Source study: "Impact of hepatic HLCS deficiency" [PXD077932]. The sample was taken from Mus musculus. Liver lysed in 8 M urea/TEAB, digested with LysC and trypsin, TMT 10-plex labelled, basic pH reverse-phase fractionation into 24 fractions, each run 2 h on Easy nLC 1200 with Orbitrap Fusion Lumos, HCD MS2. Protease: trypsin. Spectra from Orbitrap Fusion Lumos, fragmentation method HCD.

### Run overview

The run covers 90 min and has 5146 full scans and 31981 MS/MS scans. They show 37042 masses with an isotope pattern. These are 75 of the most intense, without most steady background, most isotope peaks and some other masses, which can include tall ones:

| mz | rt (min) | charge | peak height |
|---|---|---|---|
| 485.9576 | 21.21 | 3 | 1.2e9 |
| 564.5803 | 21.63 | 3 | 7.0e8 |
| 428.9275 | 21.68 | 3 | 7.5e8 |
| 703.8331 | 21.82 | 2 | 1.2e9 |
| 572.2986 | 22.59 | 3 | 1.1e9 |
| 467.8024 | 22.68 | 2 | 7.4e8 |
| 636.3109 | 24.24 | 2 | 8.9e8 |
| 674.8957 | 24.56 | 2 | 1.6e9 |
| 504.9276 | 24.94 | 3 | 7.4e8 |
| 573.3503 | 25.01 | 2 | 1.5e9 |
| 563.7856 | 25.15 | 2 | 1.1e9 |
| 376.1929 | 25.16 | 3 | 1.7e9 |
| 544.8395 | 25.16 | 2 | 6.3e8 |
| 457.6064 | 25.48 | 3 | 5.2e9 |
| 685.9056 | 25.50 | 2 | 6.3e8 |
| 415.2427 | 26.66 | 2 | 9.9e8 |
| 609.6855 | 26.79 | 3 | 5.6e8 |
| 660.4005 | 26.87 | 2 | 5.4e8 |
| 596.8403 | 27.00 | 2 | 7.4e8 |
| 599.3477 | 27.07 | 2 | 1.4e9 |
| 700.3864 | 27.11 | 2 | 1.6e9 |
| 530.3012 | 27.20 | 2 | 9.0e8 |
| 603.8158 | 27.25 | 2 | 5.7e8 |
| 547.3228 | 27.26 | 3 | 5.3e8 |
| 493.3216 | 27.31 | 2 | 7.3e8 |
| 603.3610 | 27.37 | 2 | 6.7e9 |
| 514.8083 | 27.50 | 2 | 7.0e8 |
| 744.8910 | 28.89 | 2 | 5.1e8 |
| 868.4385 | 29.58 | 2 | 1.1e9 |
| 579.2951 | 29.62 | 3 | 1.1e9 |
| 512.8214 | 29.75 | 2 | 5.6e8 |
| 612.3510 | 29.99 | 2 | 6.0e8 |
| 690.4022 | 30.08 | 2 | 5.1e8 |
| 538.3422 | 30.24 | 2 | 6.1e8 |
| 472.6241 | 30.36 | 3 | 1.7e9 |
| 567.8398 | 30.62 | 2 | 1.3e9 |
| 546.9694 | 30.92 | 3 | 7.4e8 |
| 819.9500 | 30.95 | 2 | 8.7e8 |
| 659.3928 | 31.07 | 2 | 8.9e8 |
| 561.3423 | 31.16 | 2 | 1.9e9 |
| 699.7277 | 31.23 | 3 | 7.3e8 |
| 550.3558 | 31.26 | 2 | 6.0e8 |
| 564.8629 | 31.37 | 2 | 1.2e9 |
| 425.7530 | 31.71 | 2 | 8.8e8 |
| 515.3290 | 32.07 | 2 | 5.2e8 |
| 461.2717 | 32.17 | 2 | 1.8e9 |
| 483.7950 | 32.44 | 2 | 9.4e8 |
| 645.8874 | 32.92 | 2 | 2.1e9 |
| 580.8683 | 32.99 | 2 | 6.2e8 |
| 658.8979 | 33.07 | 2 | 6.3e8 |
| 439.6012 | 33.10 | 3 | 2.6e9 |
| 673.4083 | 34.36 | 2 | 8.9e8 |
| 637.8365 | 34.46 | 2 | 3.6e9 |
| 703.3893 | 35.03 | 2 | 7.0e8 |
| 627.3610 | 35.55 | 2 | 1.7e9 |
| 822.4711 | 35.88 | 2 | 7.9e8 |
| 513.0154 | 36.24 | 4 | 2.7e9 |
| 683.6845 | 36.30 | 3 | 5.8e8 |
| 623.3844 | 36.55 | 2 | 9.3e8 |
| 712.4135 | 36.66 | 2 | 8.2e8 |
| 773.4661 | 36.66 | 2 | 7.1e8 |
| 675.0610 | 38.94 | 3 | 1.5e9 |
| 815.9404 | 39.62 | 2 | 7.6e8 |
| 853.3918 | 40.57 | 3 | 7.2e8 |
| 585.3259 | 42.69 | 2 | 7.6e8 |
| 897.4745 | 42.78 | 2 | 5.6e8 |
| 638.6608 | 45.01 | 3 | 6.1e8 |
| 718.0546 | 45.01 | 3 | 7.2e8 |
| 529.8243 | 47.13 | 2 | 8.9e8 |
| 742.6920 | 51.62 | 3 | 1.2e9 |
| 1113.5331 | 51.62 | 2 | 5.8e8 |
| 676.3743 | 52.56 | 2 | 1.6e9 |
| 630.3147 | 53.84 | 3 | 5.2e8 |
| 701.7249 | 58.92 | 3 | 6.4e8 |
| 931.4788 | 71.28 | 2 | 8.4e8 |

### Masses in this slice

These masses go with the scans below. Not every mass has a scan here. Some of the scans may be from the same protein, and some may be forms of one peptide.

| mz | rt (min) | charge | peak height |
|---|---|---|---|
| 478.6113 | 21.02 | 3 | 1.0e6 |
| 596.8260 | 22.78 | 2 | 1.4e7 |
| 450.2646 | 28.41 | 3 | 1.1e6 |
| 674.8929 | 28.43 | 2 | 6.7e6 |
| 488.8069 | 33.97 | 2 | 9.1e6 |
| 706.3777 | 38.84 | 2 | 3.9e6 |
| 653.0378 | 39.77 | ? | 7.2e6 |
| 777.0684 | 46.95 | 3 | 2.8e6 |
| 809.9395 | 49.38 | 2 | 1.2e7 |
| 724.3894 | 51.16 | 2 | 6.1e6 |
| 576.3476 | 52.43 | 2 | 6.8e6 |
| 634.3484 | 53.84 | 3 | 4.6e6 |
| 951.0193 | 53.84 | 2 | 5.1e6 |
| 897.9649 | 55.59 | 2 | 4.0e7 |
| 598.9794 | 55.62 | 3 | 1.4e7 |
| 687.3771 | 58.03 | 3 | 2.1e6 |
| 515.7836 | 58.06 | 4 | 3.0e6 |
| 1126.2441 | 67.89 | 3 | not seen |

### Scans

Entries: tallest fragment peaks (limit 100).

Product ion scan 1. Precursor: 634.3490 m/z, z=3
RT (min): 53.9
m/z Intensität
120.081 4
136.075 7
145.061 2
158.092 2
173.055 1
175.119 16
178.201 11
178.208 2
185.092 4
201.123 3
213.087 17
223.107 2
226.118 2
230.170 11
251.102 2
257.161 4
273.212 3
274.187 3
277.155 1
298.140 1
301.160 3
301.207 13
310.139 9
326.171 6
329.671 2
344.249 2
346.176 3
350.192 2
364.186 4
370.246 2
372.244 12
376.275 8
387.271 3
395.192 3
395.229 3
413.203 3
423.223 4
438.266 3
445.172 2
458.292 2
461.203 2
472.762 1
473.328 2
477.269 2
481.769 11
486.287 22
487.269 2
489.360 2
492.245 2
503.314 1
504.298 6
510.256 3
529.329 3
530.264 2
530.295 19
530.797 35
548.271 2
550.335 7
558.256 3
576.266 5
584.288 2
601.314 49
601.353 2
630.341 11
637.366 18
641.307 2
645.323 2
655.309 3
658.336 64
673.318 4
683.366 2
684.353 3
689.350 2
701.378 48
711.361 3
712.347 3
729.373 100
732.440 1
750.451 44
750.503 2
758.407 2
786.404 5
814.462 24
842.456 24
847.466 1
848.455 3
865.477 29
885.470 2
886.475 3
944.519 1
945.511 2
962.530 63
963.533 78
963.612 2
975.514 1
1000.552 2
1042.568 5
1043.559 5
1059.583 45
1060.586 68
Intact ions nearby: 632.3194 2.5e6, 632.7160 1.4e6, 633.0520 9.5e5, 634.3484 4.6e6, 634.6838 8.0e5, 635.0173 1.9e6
Match: (tmt)-AANN(deam)GALPPDLSYIVR
Assignment confidence: fairly high
From: Cytochrome c1, heme protein, mitochondrial (Cyc1, Q9D0M3)
Fragment ions: 136.08: Imm-Y, 145.06: int. N(deam)G-CO, 158.09: y1-NH3, 173.06: int. N(deam)G, 175.12: y1, 185.09: int. PD-CO, 201.12: int. LS, 213.09: int. PD, 223.11: int. SY-CO, 230.17: tag ion, 251.10: int. SY, 257.16: y2-NH3, 273.21: a1, 274.19: y2, 277.16: int. YI, 301.21: b1, 310.14: int. PPD, 326.17: int. PDL, 344.25: a2, 346.18: int. LSY-H2O, 364.19: int. LSY, 370.25: y3-NH3, 372.24: b2, 387.27: y3, 413.20: int. PDLS, 423.22: int. LPPD, 458.29: a3, 472.76: y8-H2O++, 477.27: int. LSYI, 481.77: y8++, 486.29: b3, 510.26: int. PPDLS, 530.30: y9++, 550.34: y4, 576.27: int. PDLSY, 584.29: b4-NH3, 601.31: b4, 630.34: a5, 637.37: y5, 641.31: b5-NH3, 658.34: b5, 673.32: int. PPDLSY, 689.35: int. PDLSYI, 701.38: a6, 711.36: b6-H2O, 712.35: b6-NH3, 729.37: b6, 732.44: y6-H2O, 750.45: y6, 814.46: a7, 842.46: b7, 847.47: y7-H2O, 848.46: y7-NH3, 865.48: y7, 944.52: y8-H2O, 945.51: y8-NH3, 962.53: y8, 1059.58: y9

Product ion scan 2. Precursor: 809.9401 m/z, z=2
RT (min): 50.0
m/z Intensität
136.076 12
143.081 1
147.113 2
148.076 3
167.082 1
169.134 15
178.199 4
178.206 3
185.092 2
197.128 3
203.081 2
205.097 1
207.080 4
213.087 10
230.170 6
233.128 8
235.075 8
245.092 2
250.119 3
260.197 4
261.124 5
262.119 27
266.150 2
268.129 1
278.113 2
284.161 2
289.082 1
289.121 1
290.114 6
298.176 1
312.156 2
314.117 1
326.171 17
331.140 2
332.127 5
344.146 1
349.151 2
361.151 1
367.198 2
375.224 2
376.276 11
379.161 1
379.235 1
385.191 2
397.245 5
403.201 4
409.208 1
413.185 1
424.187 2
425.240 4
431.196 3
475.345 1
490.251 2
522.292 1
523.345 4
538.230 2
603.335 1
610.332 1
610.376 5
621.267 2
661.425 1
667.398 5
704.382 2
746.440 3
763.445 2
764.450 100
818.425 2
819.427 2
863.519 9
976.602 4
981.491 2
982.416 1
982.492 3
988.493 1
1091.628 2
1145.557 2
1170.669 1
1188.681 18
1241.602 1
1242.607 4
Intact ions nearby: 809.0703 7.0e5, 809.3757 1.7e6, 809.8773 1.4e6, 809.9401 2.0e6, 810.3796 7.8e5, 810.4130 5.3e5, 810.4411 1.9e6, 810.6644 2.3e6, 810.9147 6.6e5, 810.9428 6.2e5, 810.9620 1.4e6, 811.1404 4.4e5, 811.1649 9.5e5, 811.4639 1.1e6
Match: M(ox)SPVPDLVPGSFK(tmt)
Assignment confidence: high
From: Fibrinogen alpha chain (Fga, E9PV24)
Fragment ions: 167.08: int. SP-H2O, 169.13: int. PV-CO, 185.09: int. SP, 197.13: int. PV, 207.08: a2, 213.09: int. PD, 230.17: tag ion, 235.08: b2, 266.15: int. SPV-H2O, 268.13: b3-CH4SO, 284.16: int. SPV, 312.16: int. VPD, 314.12: b3-H2O, 326.17: int. PDL, 332.13: b3, 367.20: b4-CH4SO, 376.28: y1, 403.20: a4, 409.21: int. PVPD, 413.19: b4-H2O, 425.24: int. VPDL, 431.20: b4, 522.29: int. PVPDL, 523.35: y2, 610.38: y3, 667.40: y4, 746.44: y5-H2O, 764.45: y5, 863.52: y6, 976.60: y7, 1091.63: y8, 1170.67: y9-H2O, 1188.68: y9

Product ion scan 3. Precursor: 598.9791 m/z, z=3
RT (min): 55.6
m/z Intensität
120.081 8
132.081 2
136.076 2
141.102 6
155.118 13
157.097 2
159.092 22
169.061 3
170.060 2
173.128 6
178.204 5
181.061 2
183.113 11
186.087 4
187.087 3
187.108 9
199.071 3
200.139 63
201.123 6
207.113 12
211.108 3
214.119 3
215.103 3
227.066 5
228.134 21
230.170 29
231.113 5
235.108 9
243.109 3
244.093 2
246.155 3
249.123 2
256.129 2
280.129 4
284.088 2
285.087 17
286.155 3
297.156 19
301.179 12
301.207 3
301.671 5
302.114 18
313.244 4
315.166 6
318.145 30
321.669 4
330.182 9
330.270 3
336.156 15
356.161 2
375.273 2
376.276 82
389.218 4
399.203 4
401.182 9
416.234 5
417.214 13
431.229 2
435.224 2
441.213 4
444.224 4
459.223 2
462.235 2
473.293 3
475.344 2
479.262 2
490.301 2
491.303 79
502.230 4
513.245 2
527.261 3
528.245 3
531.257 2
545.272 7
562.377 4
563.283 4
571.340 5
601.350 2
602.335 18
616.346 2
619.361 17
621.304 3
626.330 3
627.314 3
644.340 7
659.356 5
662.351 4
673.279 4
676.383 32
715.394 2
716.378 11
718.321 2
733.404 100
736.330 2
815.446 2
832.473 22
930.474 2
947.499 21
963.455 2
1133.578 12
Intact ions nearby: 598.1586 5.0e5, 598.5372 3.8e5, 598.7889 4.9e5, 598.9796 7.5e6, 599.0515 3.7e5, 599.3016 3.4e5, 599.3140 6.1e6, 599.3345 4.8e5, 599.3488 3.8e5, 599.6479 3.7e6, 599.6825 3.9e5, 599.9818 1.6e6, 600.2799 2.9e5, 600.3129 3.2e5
Match: NISFTVWDVGGQDK(tmt)
Assignment confidence: high
From: ADP-ribosylation factor 1 (Arf1, P84078) (or a close relative)
Fragment ions: 120.08: Imm-F, 157.10: int. VG, 159.09: Imm-W, 173.13: int. IS-CO, 183.11: int. IS-H2O, 186.09: int. GQ, 187.11: int. DV-CO, 200.14: a2, 201.12: int. IS, 207.11: int. SF-CO, 211.11: b2-NH3, 214.12: int. VGG, 215.10: int. DV, 228.13: b2, 230.17: tag ion, 231.11: int. FT-H2O, 235.11: int. SF, 243.11: int. GGQ, 244.09: int. QD, 246.16: y2++, 249.12: int. FT, 286.16: int. VW, 297.16: b3-H2O, 301.18: y3-H2O++, 301.67: y3-NH3++, 302.11: int. WD, 315.17: b3, 318.15: int. SFT-H2O, 330.18: y4-NH3++, 336.16: int. SFT, 376.28: y1, 401.18: int. VWD, 435.22: int. SFTV, 444.22: b4-H2O, 462.24: b4, 473.29: y2-H2O, 491.30: y2, 502.23: int. TVWD, 545.27: b5-H2O, 563.28: b5, 601.35: y3-H2O, 602.34: y3-NH3, 619.36: y3, 644.34: b6-H2O, 659.36: y4-NH3, 662.35: b6, 676.38: y4, 715.39: y5-H2O, 716.38: y5-NH3, 733.40: y5, 815.45: y6-NH3, 832.47: y6, 930.47: y7-NH3, 947.50: y7, 963.46: b8, 1133.58: y8

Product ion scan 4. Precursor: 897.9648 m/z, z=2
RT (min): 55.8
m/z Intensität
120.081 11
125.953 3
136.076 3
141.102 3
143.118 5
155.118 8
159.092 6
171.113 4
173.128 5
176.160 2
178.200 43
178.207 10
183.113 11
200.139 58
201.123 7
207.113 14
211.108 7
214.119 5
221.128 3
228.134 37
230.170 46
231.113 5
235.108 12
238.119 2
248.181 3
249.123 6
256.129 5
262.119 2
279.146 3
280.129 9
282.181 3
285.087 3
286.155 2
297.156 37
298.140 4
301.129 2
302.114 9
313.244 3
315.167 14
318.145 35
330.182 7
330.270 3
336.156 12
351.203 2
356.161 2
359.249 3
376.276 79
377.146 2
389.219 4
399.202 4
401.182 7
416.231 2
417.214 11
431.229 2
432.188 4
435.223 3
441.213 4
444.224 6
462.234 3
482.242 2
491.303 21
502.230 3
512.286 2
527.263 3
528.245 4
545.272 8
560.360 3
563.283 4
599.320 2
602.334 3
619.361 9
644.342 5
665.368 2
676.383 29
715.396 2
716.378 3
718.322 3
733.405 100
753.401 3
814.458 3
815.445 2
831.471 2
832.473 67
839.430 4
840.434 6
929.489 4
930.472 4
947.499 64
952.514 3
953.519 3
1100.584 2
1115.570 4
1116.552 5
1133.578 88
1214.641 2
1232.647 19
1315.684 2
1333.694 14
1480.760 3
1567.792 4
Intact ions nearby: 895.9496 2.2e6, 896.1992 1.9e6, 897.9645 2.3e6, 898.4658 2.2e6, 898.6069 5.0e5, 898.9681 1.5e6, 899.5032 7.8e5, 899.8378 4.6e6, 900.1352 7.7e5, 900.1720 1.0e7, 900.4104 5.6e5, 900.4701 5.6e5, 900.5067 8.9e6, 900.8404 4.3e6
The same neutral mass as scan 3, in a different charge state and at about the same time. Recurring here: that scan's y1, y2, y3, y4, y5, y6, y7 and y8.
Match: NISFTVWDVGGQDK(tmt)
Assignment confidence: high
From: ADP-ribosylation factor 1 (Arf1, P84078) (or a close relative)
Fragment ions: 120.08: Imm-F, 159.09: Imm-W, 173.13: int. IS-CO, 183.11: int. IS-H2O, 200.14: a2, 201.12: int. IS, 207.11: int. SF-CO, 211.11: b2-NH3, 214.12: int. VGG, 221.13: int. FT-CO, 228.13: b2, 230.17: tag ion, 231.11: int. FT-H2O, 235.11: int. SF, 249.12: int. FT, 286.16: int. VW, 297.16: b3-H2O, 298.14: b3-NH3, 302.11: int. WD, 315.17: b3, 318.15: int. SFT-H2O, 336.16: int. SFT, 359.25: y1-NH3, 376.28: y1, 401.18: int. VWD, 435.22: int. SFTV, 444.22: b4-H2O, 462.23: b4, 491.30: y2, 502.23: int. TVWD, 545.27: b5-H2O, 563.28: b5, 602.33: y3-NH3, 619.36: y3, 644.34: b6-H2O, 676.38: y4, 715.40: y5-H2O, 716.38: y5-NH3, 733.41: y5, 814.46: y6-H2O, 815.45: y6-NH3, 832.47: y6, 929.49: y7-H2O, 930.47: y7-NH3, 947.50: y7, 1115.57: y8-H2O, 1116.55: y8-NH3, 1133.58: y8, 1214.64: y9-H2O, 1232.65: y9, 1315.68: y10-H2O, 1333.69: y10, 1480.76: y11, 1567.79: y12

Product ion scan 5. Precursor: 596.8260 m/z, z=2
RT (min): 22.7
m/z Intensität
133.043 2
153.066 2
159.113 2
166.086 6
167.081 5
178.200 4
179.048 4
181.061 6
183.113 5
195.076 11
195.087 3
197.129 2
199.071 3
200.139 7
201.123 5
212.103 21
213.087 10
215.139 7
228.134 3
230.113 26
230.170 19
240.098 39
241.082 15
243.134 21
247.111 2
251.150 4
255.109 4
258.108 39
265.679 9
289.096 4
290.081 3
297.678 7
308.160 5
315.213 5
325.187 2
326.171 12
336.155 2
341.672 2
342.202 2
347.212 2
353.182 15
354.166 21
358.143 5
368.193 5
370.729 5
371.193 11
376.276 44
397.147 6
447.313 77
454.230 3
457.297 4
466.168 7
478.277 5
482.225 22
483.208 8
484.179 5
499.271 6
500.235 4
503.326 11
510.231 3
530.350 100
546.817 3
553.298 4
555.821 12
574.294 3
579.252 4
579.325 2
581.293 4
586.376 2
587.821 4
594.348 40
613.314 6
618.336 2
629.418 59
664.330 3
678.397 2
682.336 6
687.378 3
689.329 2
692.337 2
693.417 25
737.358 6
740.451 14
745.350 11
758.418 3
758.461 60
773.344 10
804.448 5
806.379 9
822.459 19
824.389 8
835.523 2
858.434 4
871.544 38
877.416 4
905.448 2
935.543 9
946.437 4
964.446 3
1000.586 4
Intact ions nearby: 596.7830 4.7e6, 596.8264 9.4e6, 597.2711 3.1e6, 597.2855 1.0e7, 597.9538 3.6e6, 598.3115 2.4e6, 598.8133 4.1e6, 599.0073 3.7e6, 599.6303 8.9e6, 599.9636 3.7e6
Match: QEIEVM(ox)AK(tmt)
Assignment confidence: high
From: CAAX prenyl protease 1 homolog (Zmpste24, Q80W54)
Fragment ions: 230.11: a2, 230.17: tag ion, 240.10: b2-H2O, 241.08: b2-NH3, 258.11: b2, 315.21: y4-CH4SO++, 342.20: int. IEV, 347.21: y4++, 353.18: b3-H2O, 354.17: b3-NH3, 371.19: b3, 376.28: y1, 447.31: y2, 482.23: b4-H2O, 483.21: b4-NH3, 500.24: b4, 530.35: y3-CH4SO, 581.29: b5-H2O, 587.82: precursor-H2O++, 594.35: y3, 629.42: y4-CH4SO, 682.34: b6-CH4SO, 693.42: y4, 758.46: y5-CH4SO, 804.45: y5-H2O, 822.46: y5, 871.54: y6-CH4SO, 935.54: y6, 1000.59: y7-CH4SO

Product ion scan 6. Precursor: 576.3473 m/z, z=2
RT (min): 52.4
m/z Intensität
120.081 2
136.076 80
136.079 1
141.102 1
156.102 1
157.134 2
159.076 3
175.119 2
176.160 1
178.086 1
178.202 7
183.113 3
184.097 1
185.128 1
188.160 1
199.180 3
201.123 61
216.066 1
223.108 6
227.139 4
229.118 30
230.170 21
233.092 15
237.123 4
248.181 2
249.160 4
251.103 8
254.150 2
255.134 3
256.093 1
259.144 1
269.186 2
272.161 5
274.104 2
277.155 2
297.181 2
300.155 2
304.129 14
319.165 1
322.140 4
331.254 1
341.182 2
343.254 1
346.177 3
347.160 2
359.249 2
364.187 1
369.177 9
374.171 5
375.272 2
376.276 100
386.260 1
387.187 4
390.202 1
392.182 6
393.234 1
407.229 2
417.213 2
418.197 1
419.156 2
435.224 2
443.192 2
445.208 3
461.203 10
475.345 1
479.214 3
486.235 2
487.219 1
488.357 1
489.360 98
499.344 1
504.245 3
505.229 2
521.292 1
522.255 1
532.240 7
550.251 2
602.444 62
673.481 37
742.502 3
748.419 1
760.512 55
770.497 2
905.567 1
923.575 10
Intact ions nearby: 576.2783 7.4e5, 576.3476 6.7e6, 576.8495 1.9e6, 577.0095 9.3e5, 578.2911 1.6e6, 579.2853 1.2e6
Match: DLYSALIK(tmt)
Assignment confidence: high
From: CAAX prenyl protease 1 homolog (Zmpste24, Q80W54)
Fragment ions: 136.08: Imm-Y, 157.13: int. AL-CO, 159.08: int. SA, 185.13: int. AL, 201.12: a2, 223.11: int. YS-CO, 229.12: b2, 230.17: tag ion, 233.09: int. YS-H2O, 249.16: int. LY-CO, 251.10: int. YS, 254.15: int. SAL-H2O, 272.16: int. SAL, 277.16: int. LY, 304.13: int. YSA-H2O, 322.14: int. YSA, 359.25: y1-NH3, 364.19: a3, 374.17: b3-H2O, 376.28: y1, 392.18: b3, 435.22: int. LYSA, 461.20: b4-H2O, 479.21: b4, 489.36: y2, 522.26: a5, 532.24: b5-H2O, 550.25: b5, 602.44: y3, 673.48: y4, 742.50: y5-H2O, 760.51: y5, 905.57: y6-H2O, 923.58: y6

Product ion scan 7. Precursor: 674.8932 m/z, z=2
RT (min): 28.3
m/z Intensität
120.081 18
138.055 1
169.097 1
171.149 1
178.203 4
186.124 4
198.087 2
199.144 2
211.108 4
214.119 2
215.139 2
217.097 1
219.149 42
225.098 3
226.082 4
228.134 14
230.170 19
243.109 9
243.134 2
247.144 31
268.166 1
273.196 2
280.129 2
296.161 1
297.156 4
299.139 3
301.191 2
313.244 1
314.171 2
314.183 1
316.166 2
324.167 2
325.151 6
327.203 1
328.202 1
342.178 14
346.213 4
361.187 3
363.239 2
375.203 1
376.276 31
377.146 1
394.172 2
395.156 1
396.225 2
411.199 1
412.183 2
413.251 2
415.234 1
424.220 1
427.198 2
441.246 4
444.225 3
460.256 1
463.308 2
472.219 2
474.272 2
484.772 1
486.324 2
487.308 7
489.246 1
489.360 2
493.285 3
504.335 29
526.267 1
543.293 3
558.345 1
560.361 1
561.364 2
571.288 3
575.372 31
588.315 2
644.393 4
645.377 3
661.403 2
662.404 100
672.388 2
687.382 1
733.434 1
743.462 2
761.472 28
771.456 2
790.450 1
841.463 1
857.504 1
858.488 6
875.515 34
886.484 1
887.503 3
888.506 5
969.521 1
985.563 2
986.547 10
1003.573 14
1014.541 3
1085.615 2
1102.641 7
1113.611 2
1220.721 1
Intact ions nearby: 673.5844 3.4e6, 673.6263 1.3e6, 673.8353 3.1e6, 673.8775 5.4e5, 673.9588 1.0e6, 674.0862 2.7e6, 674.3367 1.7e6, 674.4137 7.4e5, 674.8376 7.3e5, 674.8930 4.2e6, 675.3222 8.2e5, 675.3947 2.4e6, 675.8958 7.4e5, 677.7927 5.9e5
Match: FVVQNVSAQK(tmt)
Assignment confidence: high
From: Heat shock protein 105 kDa (Hsph1, Q61699)
Fragment ions: 120.08: Imm-F, 171.15: int. VV-CO, 186.12: int. NV-CO, 199.14: int. VV, 214.12: int. NV, 219.15: a2, 228.13: int. VQ, 230.17: tag ion, 243.11: int. QN, 247.14: b2, 327.20: int. VVQ, 328.20: b3-H2O, 342.18: int. VQN, 346.21: b3, 376.28: y1, 441.25: int. VVQN, 474.27: b4, 486.32: y2-H2O, 487.31: y2-NH3, 493.29: y7-H2O++, 504.34: y2, 558.35: y3-NH3, 571.29: b5-NH3, 575.37: y3, 588.32: b5, 644.39: y4-H2O, 645.38: y4-NH3, 662.40: y4, 687.38: b6, 743.46: y5-H2O, 761.47: y5, 857.50: y6-H2O, 858.49: y6-NH3, 875.52: y6, 985.56: y7-H2O, 986.55: y7-NH3, 1003.57: y7, 1085.62: y8-NH3, 1102.64: y8

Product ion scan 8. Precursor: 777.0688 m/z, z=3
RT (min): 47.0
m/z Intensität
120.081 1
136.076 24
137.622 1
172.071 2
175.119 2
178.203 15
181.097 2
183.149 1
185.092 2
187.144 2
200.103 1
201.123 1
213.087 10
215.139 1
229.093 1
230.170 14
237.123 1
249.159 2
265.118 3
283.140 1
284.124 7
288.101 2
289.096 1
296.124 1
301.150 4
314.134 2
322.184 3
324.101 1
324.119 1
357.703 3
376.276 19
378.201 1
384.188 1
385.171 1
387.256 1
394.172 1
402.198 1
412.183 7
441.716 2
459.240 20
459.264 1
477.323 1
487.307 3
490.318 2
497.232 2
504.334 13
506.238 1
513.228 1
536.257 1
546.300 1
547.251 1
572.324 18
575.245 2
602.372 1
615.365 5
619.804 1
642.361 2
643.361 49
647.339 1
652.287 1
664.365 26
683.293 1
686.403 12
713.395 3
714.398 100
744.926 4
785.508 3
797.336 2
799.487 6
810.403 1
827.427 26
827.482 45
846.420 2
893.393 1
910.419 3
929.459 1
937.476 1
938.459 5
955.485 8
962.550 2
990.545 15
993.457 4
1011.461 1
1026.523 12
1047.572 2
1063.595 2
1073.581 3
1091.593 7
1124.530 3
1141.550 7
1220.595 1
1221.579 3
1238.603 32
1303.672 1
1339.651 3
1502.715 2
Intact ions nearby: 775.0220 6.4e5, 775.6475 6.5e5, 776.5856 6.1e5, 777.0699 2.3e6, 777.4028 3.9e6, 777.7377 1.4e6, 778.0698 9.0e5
Match: (tmt)-GGDLAAIYTPDAQYC(cam)QK(tmt)
Assignment confidence: high
From: Plasma kallikrein (Klkb1, P26262)
Fragment ions: 136.08: Imm-Y, 185.09: int. PD-CO, 200.10: int. AQ, 213.09: int. PD, 230.17: tag ion, 237.12: int. YT-CO, 265.12: int. YT, 284.12: int. PDA, 289.10: int. C(cam)Q, 296.12: int. TPD-H2O, 314.13: int. TPD, 324.10: int. YC(cam), 376.28: y1, 378.20: int. IYT, 385.17: int. TPDA, 412.18: int. PDAQ, 459.24: b3, 487.31: y2-NH3, 504.33: y2, 572.32: b4, 575.25: int. PDAQY, 615.37: a5, 619.80: y8++, 643.36: b5, 647.34: y3-NH3, 664.37: y3, 686.40: a6, 714.40: b6, 799.49: a7, 810.40: y4-NH3, 827.43: y4, 827.48: b7, 938.46: y5-NH3, 955.49: y5, 962.55: a8, 990.55: b8, 1026.52: y6, 1063.60: a9, 1073.58: b9-H2O, 1091.59: b9, 1124.53: y7-NH3, 1141.55: y7, 1220.60: y8-H2O, 1221.58: y8-NH3, 1238.60: y8, 1303.67: b11, 1339.65: y9, 1502.72: y10

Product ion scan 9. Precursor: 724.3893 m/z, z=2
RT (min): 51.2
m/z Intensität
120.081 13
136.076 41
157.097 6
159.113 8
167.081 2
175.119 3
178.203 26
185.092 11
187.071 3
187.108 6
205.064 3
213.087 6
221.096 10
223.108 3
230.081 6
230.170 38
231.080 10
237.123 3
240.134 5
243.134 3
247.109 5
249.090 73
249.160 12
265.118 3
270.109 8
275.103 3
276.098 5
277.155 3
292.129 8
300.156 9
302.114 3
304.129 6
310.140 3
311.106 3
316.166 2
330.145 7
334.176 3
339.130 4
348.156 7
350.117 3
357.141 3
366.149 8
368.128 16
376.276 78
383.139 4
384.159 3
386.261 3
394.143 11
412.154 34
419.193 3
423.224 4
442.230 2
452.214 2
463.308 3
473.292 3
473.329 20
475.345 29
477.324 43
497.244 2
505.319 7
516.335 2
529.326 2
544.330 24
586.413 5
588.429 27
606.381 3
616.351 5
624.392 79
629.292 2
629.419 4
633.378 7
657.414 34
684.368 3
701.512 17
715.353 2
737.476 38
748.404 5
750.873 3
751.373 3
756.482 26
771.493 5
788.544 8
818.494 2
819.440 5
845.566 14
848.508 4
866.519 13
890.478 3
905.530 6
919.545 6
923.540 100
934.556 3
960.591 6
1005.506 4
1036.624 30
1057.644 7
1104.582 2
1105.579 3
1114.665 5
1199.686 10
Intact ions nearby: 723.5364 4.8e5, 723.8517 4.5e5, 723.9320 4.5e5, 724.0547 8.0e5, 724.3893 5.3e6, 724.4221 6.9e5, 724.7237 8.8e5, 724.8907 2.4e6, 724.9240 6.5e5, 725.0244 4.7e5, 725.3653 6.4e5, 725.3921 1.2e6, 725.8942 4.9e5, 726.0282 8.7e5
Match: M(ox)TYIGEIFTK(tmt)
Assignment confidence: high
From: Serpin B6 (Serpinb6, Q60854)
Fragment ions: 120.08: Imm-F, 136.08: Imm-Y, 185.09: b2-CH4SO, 187.07: int. GE, 221.10: a2, 230.17: tag ion, 231.08: b2-H2O, 237.12: int. TY-CO, 243.13: int. EI, 247.11: int. TY-H2O, 249.09: b2, 249.16: int. YI-CO, 265.12: int. TY, 277.16: int. YI, 300.16: int. IGE, 334.18: int. YIG, 348.16: b3-CH4SO, 376.28: y1, 384.16: a3, 394.14: b3-H2O, 412.15: b3, 477.32: y2, 606.38: y3-H2O, 624.39: y3, 737.48: y4, 848.51: y5-H2O, 866.52: y5, 905.53: y6-H2O, 923.54: y6, 1036.62: y7, 1199.69: y8

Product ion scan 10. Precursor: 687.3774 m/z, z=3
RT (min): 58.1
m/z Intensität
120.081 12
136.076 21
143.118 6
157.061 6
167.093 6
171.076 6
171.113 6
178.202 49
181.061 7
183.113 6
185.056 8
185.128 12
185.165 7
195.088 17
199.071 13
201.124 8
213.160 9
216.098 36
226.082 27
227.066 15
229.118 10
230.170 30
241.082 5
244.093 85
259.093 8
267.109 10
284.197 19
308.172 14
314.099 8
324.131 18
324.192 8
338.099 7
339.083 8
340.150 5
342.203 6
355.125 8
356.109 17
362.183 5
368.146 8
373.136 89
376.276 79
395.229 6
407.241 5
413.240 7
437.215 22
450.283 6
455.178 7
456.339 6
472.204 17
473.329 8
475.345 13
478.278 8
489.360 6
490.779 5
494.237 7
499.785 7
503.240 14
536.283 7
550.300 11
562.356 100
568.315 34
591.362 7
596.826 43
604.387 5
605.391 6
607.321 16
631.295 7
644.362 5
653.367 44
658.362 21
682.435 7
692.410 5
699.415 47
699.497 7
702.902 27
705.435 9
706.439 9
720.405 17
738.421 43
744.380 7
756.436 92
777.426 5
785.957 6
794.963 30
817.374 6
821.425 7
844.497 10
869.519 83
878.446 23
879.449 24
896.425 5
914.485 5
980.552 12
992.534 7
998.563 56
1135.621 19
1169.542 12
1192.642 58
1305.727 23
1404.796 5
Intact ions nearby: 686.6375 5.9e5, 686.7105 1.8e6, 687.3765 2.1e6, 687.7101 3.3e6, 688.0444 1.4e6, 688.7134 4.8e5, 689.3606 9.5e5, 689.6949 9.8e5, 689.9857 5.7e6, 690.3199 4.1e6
Match: NEEVLAVLGHELGHWK(tmt)
Assignment confidence: high
From: CAAX prenyl protease 1 homolog (Zmpste24, Q80W54)
Fragment ions: 143.12: int. AV-CO, 167.09: int. GH-CO, 171.11: int. AV, 185.13: int. LA, 185.17: int. VL-CO, 195.09: int. GH, 201.12: int. EV-CO, 213.16: int. VL, 216.10: a2, 226.08: b2-H2O, 227.07: b2-NH3, 229.12: int. EV, 230.17: tag ion, 241.08: int. EE-H2O, 244.09: b2, 259.09: int. EE, 267.11: int. HE, 284.20: int. VLA, 308.17: int. LGH, 324.13: int. GHE, 324.19: int. EVL-H2O, 342.20: int. EVL, 355.13: b3-H2O, 356.11: b3-NH3, 373.14: b3, 376.28: y1, 407.24: int. VLGH, 413.24: int. EVLA, 437.22: int. LGHE, 455.18: b4-NH3, 472.20: b4, 490.78: y6-H2O++, 499.79: y6++, 562.36: y2, 568.32: y7++, 596.83: y8++, 644.36: y9-H2O++, 653.37: y9++, 699.42: y3, 702.90: y10++, 738.42: y11++, 756.44: y4, 785.96: y12-H2O++, 794.96: y12++, 844.50: y13++, 869.52: y5, 980.55: y6-H2O, 998.56: y6, 1135.62: y7, 1192.64: y8, 1305.73: y9, 1404.80: y10

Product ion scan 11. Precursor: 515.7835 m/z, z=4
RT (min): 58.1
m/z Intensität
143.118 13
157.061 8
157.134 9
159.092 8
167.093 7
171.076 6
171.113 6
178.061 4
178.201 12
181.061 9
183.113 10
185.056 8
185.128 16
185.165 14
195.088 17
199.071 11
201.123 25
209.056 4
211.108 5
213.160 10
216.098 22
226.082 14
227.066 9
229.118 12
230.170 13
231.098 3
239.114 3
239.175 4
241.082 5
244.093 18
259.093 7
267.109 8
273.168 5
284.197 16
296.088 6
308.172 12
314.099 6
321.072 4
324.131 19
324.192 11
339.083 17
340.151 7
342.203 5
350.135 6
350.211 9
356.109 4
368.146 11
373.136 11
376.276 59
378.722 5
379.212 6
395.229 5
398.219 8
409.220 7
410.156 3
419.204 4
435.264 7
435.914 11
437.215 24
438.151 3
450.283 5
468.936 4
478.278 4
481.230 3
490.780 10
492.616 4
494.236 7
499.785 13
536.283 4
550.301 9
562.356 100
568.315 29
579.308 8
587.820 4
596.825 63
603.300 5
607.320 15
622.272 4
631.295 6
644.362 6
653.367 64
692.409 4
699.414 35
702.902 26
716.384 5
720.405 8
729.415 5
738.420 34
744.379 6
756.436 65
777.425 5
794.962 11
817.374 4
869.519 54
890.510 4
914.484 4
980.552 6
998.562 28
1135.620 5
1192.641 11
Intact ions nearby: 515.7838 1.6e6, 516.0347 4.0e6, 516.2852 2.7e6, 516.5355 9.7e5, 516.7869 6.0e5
The same neutral mass as scan 10, at another charge and at about the same time. Shared peaks include that scan's y7, y7++, y8, y8++, y9++, y10++, y11++ and y12++.
Match: NEEVLAVLGHELGHWK(tmt)
Assignment confidence: high
From: CAAX prenyl protease 1 homolog (Zmpste24, Q80W54)
Fragment ions: 143.12: int. AV-CO, 157.13: int. LA-CO, 159.09: Imm-W, 167.09: int. GH-CO, 171.11: int. AV, 185.13: int. LA, 185.17: int. VL-CO, 195.09: int. GH, 201.12: int. EV-CO, 211.11: int. EV-H2O, 213.16: int. VL, 216.10: a2, 226.08: b2-H2O, 227.07: b2-NH3, 229.12: int. EV, 230.17: tag ion, 231.10: int. EE-CO, 239.11: int. HE-CO, 241.08: int. EE-H2O, 244.09: b2, 259.09: int. EE, 267.11: int. HE, 273.17: y2-NH3++, 284.20: int. VLA, 308.17: int. LGH, 324.13: int. GHE, 324.19: int. EVL-H2O, 342.20: int. EVL, 350.21: y3++, 356.11: b3-NH3, 373.14: b3, 376.28: y1, 378.72: y4++, 379.21: y7+++, 398.22: y8+++, 435.26: y5++, 435.91: y9+++, 437.22: int. LGHE, 468.94: y10+++, 490.78: y6-H2O++, 492.62: y11+++, 499.79: y6++, 562.36: y2, 568.32: y7++, 587.82: y8-H2O++, 596.83: y8++, 644.36: y9-H2O++, 653.37: y9++, 699.41: y3, 702.90: y10++, 729.42: y11-H2O++, 738.42: y11++, 756.44: y4, 794.96: y12++, 869.52: y5, 980.55: y6-H2O, 998.56: y6, 1135.62: y7, 1192.64: y8

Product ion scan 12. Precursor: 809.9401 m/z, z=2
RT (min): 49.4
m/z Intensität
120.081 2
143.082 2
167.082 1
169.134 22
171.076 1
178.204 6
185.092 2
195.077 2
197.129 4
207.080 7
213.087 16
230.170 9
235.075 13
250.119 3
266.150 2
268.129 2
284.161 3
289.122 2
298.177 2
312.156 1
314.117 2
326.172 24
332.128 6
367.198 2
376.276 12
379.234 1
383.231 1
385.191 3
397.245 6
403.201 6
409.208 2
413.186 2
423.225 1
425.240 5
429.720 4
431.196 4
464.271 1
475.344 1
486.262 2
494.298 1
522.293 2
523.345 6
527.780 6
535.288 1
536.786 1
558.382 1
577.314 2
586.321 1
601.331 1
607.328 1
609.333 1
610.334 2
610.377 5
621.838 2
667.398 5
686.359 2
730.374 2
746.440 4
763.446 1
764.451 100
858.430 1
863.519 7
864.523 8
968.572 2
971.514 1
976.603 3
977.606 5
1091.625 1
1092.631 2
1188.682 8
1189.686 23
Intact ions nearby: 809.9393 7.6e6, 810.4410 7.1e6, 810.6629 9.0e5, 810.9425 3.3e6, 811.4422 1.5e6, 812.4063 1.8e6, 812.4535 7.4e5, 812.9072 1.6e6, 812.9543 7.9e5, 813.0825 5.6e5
Same precursor as scan 2. Recurring here: scan 2's y2, y3, y4, y5, y6, y7, y8 and y9.
Match: M(ox)SPVPDLVPGSFK(tmt)
Assignment confidence: high
From: Fibrinogen alpha chain (Fga, E9PV24)
Fragment ions: 120.08: Imm-F, 167.08: int. SP-H2O, 169.13: int. PV-CO, 171.08: b2-CH4SO, 185.09: int. SP, 197.13: int. PV, 207.08: a2, 213.09: int. PD, 230.17: tag ion, 235.08: b2, 266.15: int. SPV-H2O, 268.13: b3-CH4SO, 284.16: int. SPV, 312.16: int. VPD, 314.12: b3-H2O, 326.17: int. PDL, 332.13: b3, 367.20: b4-CH4SO, 376.28: y1, 403.20: a4, 409.21: int. PVPD, 413.19: b4-H2O, 425.24: int. VPDL, 431.20: b4, 522.29: int. PVPDL, 523.35: y2, 610.38: y3, 667.40: y4, 746.44: y5-H2O, 764.45: y5, 863.52: y6, 864.52: y6 M+1, 976.60: y7, 1091.63: y8, 1188.68: y9

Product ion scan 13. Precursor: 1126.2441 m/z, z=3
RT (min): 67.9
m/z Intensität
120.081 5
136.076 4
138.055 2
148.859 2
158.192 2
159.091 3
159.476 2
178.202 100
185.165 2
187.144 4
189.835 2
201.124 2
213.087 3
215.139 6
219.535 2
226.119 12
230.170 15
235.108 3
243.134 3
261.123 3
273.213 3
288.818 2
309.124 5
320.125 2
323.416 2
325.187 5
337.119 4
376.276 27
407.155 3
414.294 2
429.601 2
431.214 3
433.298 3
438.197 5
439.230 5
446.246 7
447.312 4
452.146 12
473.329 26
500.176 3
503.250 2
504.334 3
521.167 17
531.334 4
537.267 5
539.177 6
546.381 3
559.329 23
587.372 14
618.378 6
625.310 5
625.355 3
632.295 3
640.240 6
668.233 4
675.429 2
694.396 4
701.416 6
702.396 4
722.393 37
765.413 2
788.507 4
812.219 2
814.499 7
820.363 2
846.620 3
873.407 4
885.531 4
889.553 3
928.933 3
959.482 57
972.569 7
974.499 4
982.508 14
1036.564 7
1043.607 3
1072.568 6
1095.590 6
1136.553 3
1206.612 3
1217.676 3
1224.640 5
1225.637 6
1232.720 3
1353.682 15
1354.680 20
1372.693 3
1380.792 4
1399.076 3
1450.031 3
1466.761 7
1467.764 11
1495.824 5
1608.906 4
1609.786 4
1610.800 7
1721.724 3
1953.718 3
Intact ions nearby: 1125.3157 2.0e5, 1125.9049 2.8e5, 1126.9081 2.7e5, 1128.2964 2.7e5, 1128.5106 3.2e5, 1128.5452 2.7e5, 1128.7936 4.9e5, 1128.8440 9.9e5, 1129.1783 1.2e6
Match: (tmt)-DTIYPYLEEIPDPQVNWIPC(cam)DNPK(tmt) selected as M+2
Assignment confidence: high
From: Pantetheinase (Vnn1, Q9Z0K8)
Fragment ions: 136.08: Imm-Y, 159.09: Imm-W, 230.17: tag ion, 325.19: int. PQV, 376.28: y1, 438.20: int. PDPQ, 439.23: int. PQVN, 446.25: b2, 473.33: y2, 503.25: int. PYLE, 531.33: a3, 537.27: int. PDPQV, 559.33: b3, 587.37: y3, 625.31: int. PQVNW, 632.30: int. PYLEE, 694.40: a4, 702.40: y4, 722.39: b4, 959.48: y6, 982.51: b6, 1072.57: y7, 1095.59: b7, 1224.64: b8, 1225.64: b8 M+1, 1353.68: b9, 1354.68: y9-H2O, 1372.69: y9, 1466.76: b10, 1467.76: b10 M+1

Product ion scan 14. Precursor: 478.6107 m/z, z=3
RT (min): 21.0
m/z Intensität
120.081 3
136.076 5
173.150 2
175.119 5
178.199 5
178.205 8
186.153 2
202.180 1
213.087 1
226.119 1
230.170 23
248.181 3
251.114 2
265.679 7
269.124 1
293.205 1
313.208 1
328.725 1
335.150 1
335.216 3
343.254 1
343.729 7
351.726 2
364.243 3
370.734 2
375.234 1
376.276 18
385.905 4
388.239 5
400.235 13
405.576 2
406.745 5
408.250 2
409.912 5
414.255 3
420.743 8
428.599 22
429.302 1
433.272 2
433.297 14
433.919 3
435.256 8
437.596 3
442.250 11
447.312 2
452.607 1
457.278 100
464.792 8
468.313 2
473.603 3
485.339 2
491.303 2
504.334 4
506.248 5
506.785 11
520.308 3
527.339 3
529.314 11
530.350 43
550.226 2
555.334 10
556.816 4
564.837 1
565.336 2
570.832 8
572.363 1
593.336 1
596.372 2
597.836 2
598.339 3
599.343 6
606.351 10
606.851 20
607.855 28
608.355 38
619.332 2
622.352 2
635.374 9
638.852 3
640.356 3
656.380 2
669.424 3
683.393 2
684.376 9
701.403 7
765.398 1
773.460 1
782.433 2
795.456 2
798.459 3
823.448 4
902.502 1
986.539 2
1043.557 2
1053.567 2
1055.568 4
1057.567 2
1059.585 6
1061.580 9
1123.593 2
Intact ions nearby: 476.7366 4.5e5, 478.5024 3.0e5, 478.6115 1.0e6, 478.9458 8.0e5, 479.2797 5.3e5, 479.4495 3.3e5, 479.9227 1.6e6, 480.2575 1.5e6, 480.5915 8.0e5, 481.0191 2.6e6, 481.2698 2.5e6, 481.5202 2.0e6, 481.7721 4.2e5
Match: (tmt)-M(ox)ELERPGK(tmt)
Assignment confidence: high
From: Fibrinogen alpha chain (Fga, E9PV24)
Fragment ions: 230.17: tag ion, 265.68: y3++, 335.22: y4-NH3++, 343.73: y4++, 376.28: y1, 408.25: y5++, 433.30: y2, 442.25: b2-CH4SO, 457.28: precursor-CH4SO+++, 464.79: y6++, 506.25: b2, 520.31: y7-H2O++, 529.31: y7++, 530.35: y3, 555.33: b3-CH4SO, 619.33: b3, 669.42: y4-NH3, 684.38: b4-CH4SO, 798.46: y5-NH3

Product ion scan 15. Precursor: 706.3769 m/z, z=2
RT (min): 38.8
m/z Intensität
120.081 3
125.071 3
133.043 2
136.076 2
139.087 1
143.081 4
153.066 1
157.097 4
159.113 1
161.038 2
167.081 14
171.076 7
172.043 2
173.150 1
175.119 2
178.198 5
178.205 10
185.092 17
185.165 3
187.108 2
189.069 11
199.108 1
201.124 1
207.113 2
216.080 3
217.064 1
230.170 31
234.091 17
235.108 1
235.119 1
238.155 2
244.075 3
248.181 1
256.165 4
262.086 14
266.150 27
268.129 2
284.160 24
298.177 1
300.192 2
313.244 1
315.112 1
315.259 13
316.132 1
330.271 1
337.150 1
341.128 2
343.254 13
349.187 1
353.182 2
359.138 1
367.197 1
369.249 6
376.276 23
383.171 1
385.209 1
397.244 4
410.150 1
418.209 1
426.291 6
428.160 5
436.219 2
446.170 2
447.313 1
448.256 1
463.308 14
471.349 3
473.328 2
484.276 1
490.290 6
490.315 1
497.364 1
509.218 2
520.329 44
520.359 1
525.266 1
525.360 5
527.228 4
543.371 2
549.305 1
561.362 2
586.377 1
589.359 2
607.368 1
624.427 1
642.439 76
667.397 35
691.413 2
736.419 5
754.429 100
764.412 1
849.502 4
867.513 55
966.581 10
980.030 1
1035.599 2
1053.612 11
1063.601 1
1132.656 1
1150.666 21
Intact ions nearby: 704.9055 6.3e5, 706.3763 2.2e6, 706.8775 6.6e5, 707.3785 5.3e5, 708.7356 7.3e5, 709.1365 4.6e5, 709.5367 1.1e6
Match: C(cam)TPSVISFGSK(tmt)
Assignment confidence: high
From: Heat shock protein 105 kDa (Hsph1, Q61699)
Fragment ions: 120.08: Imm-F, 133.04: a1, 157.10: int. PS-CO, 159.11: int. SV-CO, 167.08: int. PS-H2O, 185.09: int. PS, 187.11: int. SV, 199.11: int. TP, 201.12: int. IS, 207.11: int. SF-CO, 230.17: tag ion, 234.09: a2, 235.11: int. SF, 244.08: b2-H2O, 262.09: b2, 266.15: int. PSV-H2O, 284.16: int. PSV, 300.19: int. SVI, 341.13: b3-H2O, 359.14: b3, 376.28: y1, 385.21: int. TPSV, 397.24: int. PSVI, 428.16: b4-H2O, 446.17: b4, 463.31: y2, 484.28: int. PSVIS, 520.33: y3, 527.23: b5-H2O, 667.40: y4, 736.42: y5-H2O, 754.43: y5, 849.50: y6-H2O, 867.51: y6, 966.58: y7, 1035.60: y8-H2O, 1053.61: y8, 1132.66: y9-H2O, 1150.67: y9

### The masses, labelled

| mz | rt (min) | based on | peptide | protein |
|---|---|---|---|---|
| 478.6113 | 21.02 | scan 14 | (tmt)-M(ox)ELERPGK(tmt) | Fga |
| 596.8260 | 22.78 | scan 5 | QEIEVM(ox)AK(tmt) | Zmpste24 |
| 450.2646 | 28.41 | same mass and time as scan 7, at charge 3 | FVVQNVSAQK(tmt) | Hsph1 |
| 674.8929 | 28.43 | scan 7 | FVVQNVSAQK(tmt) | Hsph1 |
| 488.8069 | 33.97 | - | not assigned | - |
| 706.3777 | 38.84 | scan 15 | C(cam)TPSVISFGSK(tmt) | Hsph1 |
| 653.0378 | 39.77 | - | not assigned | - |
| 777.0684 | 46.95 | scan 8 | (tmt)-GGDLAAIYTPDAQYC(cam)QK(tmt) | Klkb1 |
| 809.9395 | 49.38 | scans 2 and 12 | M(ox)SPVPDLVPGSFK(tmt) | Fga |
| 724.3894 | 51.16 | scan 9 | M(ox)TYIGEIFTK(tmt) | Serpinb6 |
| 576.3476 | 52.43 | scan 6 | DLYSALIK(tmt) | Zmpste24 |
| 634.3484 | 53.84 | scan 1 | (tmt)-AANN(deam)GALPPDLSYIVR | Cyc1 |
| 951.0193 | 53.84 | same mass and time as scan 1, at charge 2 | (tmt)-AANN(deam)GALPPDLSYIVR | Cyc1 |
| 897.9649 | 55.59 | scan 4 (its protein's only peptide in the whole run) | NISFTVWDVGGQDK(tmt) | Arf1 (or a close relative) (rests on one peptide) |
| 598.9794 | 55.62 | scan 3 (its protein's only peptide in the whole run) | NISFTVWDVGGQDK(tmt) | Arf1 (or a close relative) (rests on one peptide) |
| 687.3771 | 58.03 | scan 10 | NEEVLAVLGHELGHWK(tmt) | Zmpste24 |
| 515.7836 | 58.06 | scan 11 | NEEVLAVLGHELGHWK(tmt) | Zmpste24 |
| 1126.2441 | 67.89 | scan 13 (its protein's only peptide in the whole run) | (tmt)-DTIYPYLEEIPDPQVNWIPC(cam)DNPK(tmt) selected as M+2 | Vnn1 (rests on one peptide) |

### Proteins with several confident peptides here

- Scans 2, 12 and 14: 2 peptides of Fibrinogen alpha chain (Fga, E9PV24). These scans cover residues 227-239 and 260-267 of its 789 residues.
- Scans 5, 6, 10 and 11: 3 peptides of CAAX prenyl protease 1 homolog (Zmpste24, Q80W54). These scans cover residues 236-243, 326-341 and 430-437 of its 475 residues.
- Scans 7 and 15: 2 peptides of Heat shock protein 105 kDa (Hsph1, Q61699). These scans cover residues 34-44 and 462-471 of its 858 residues.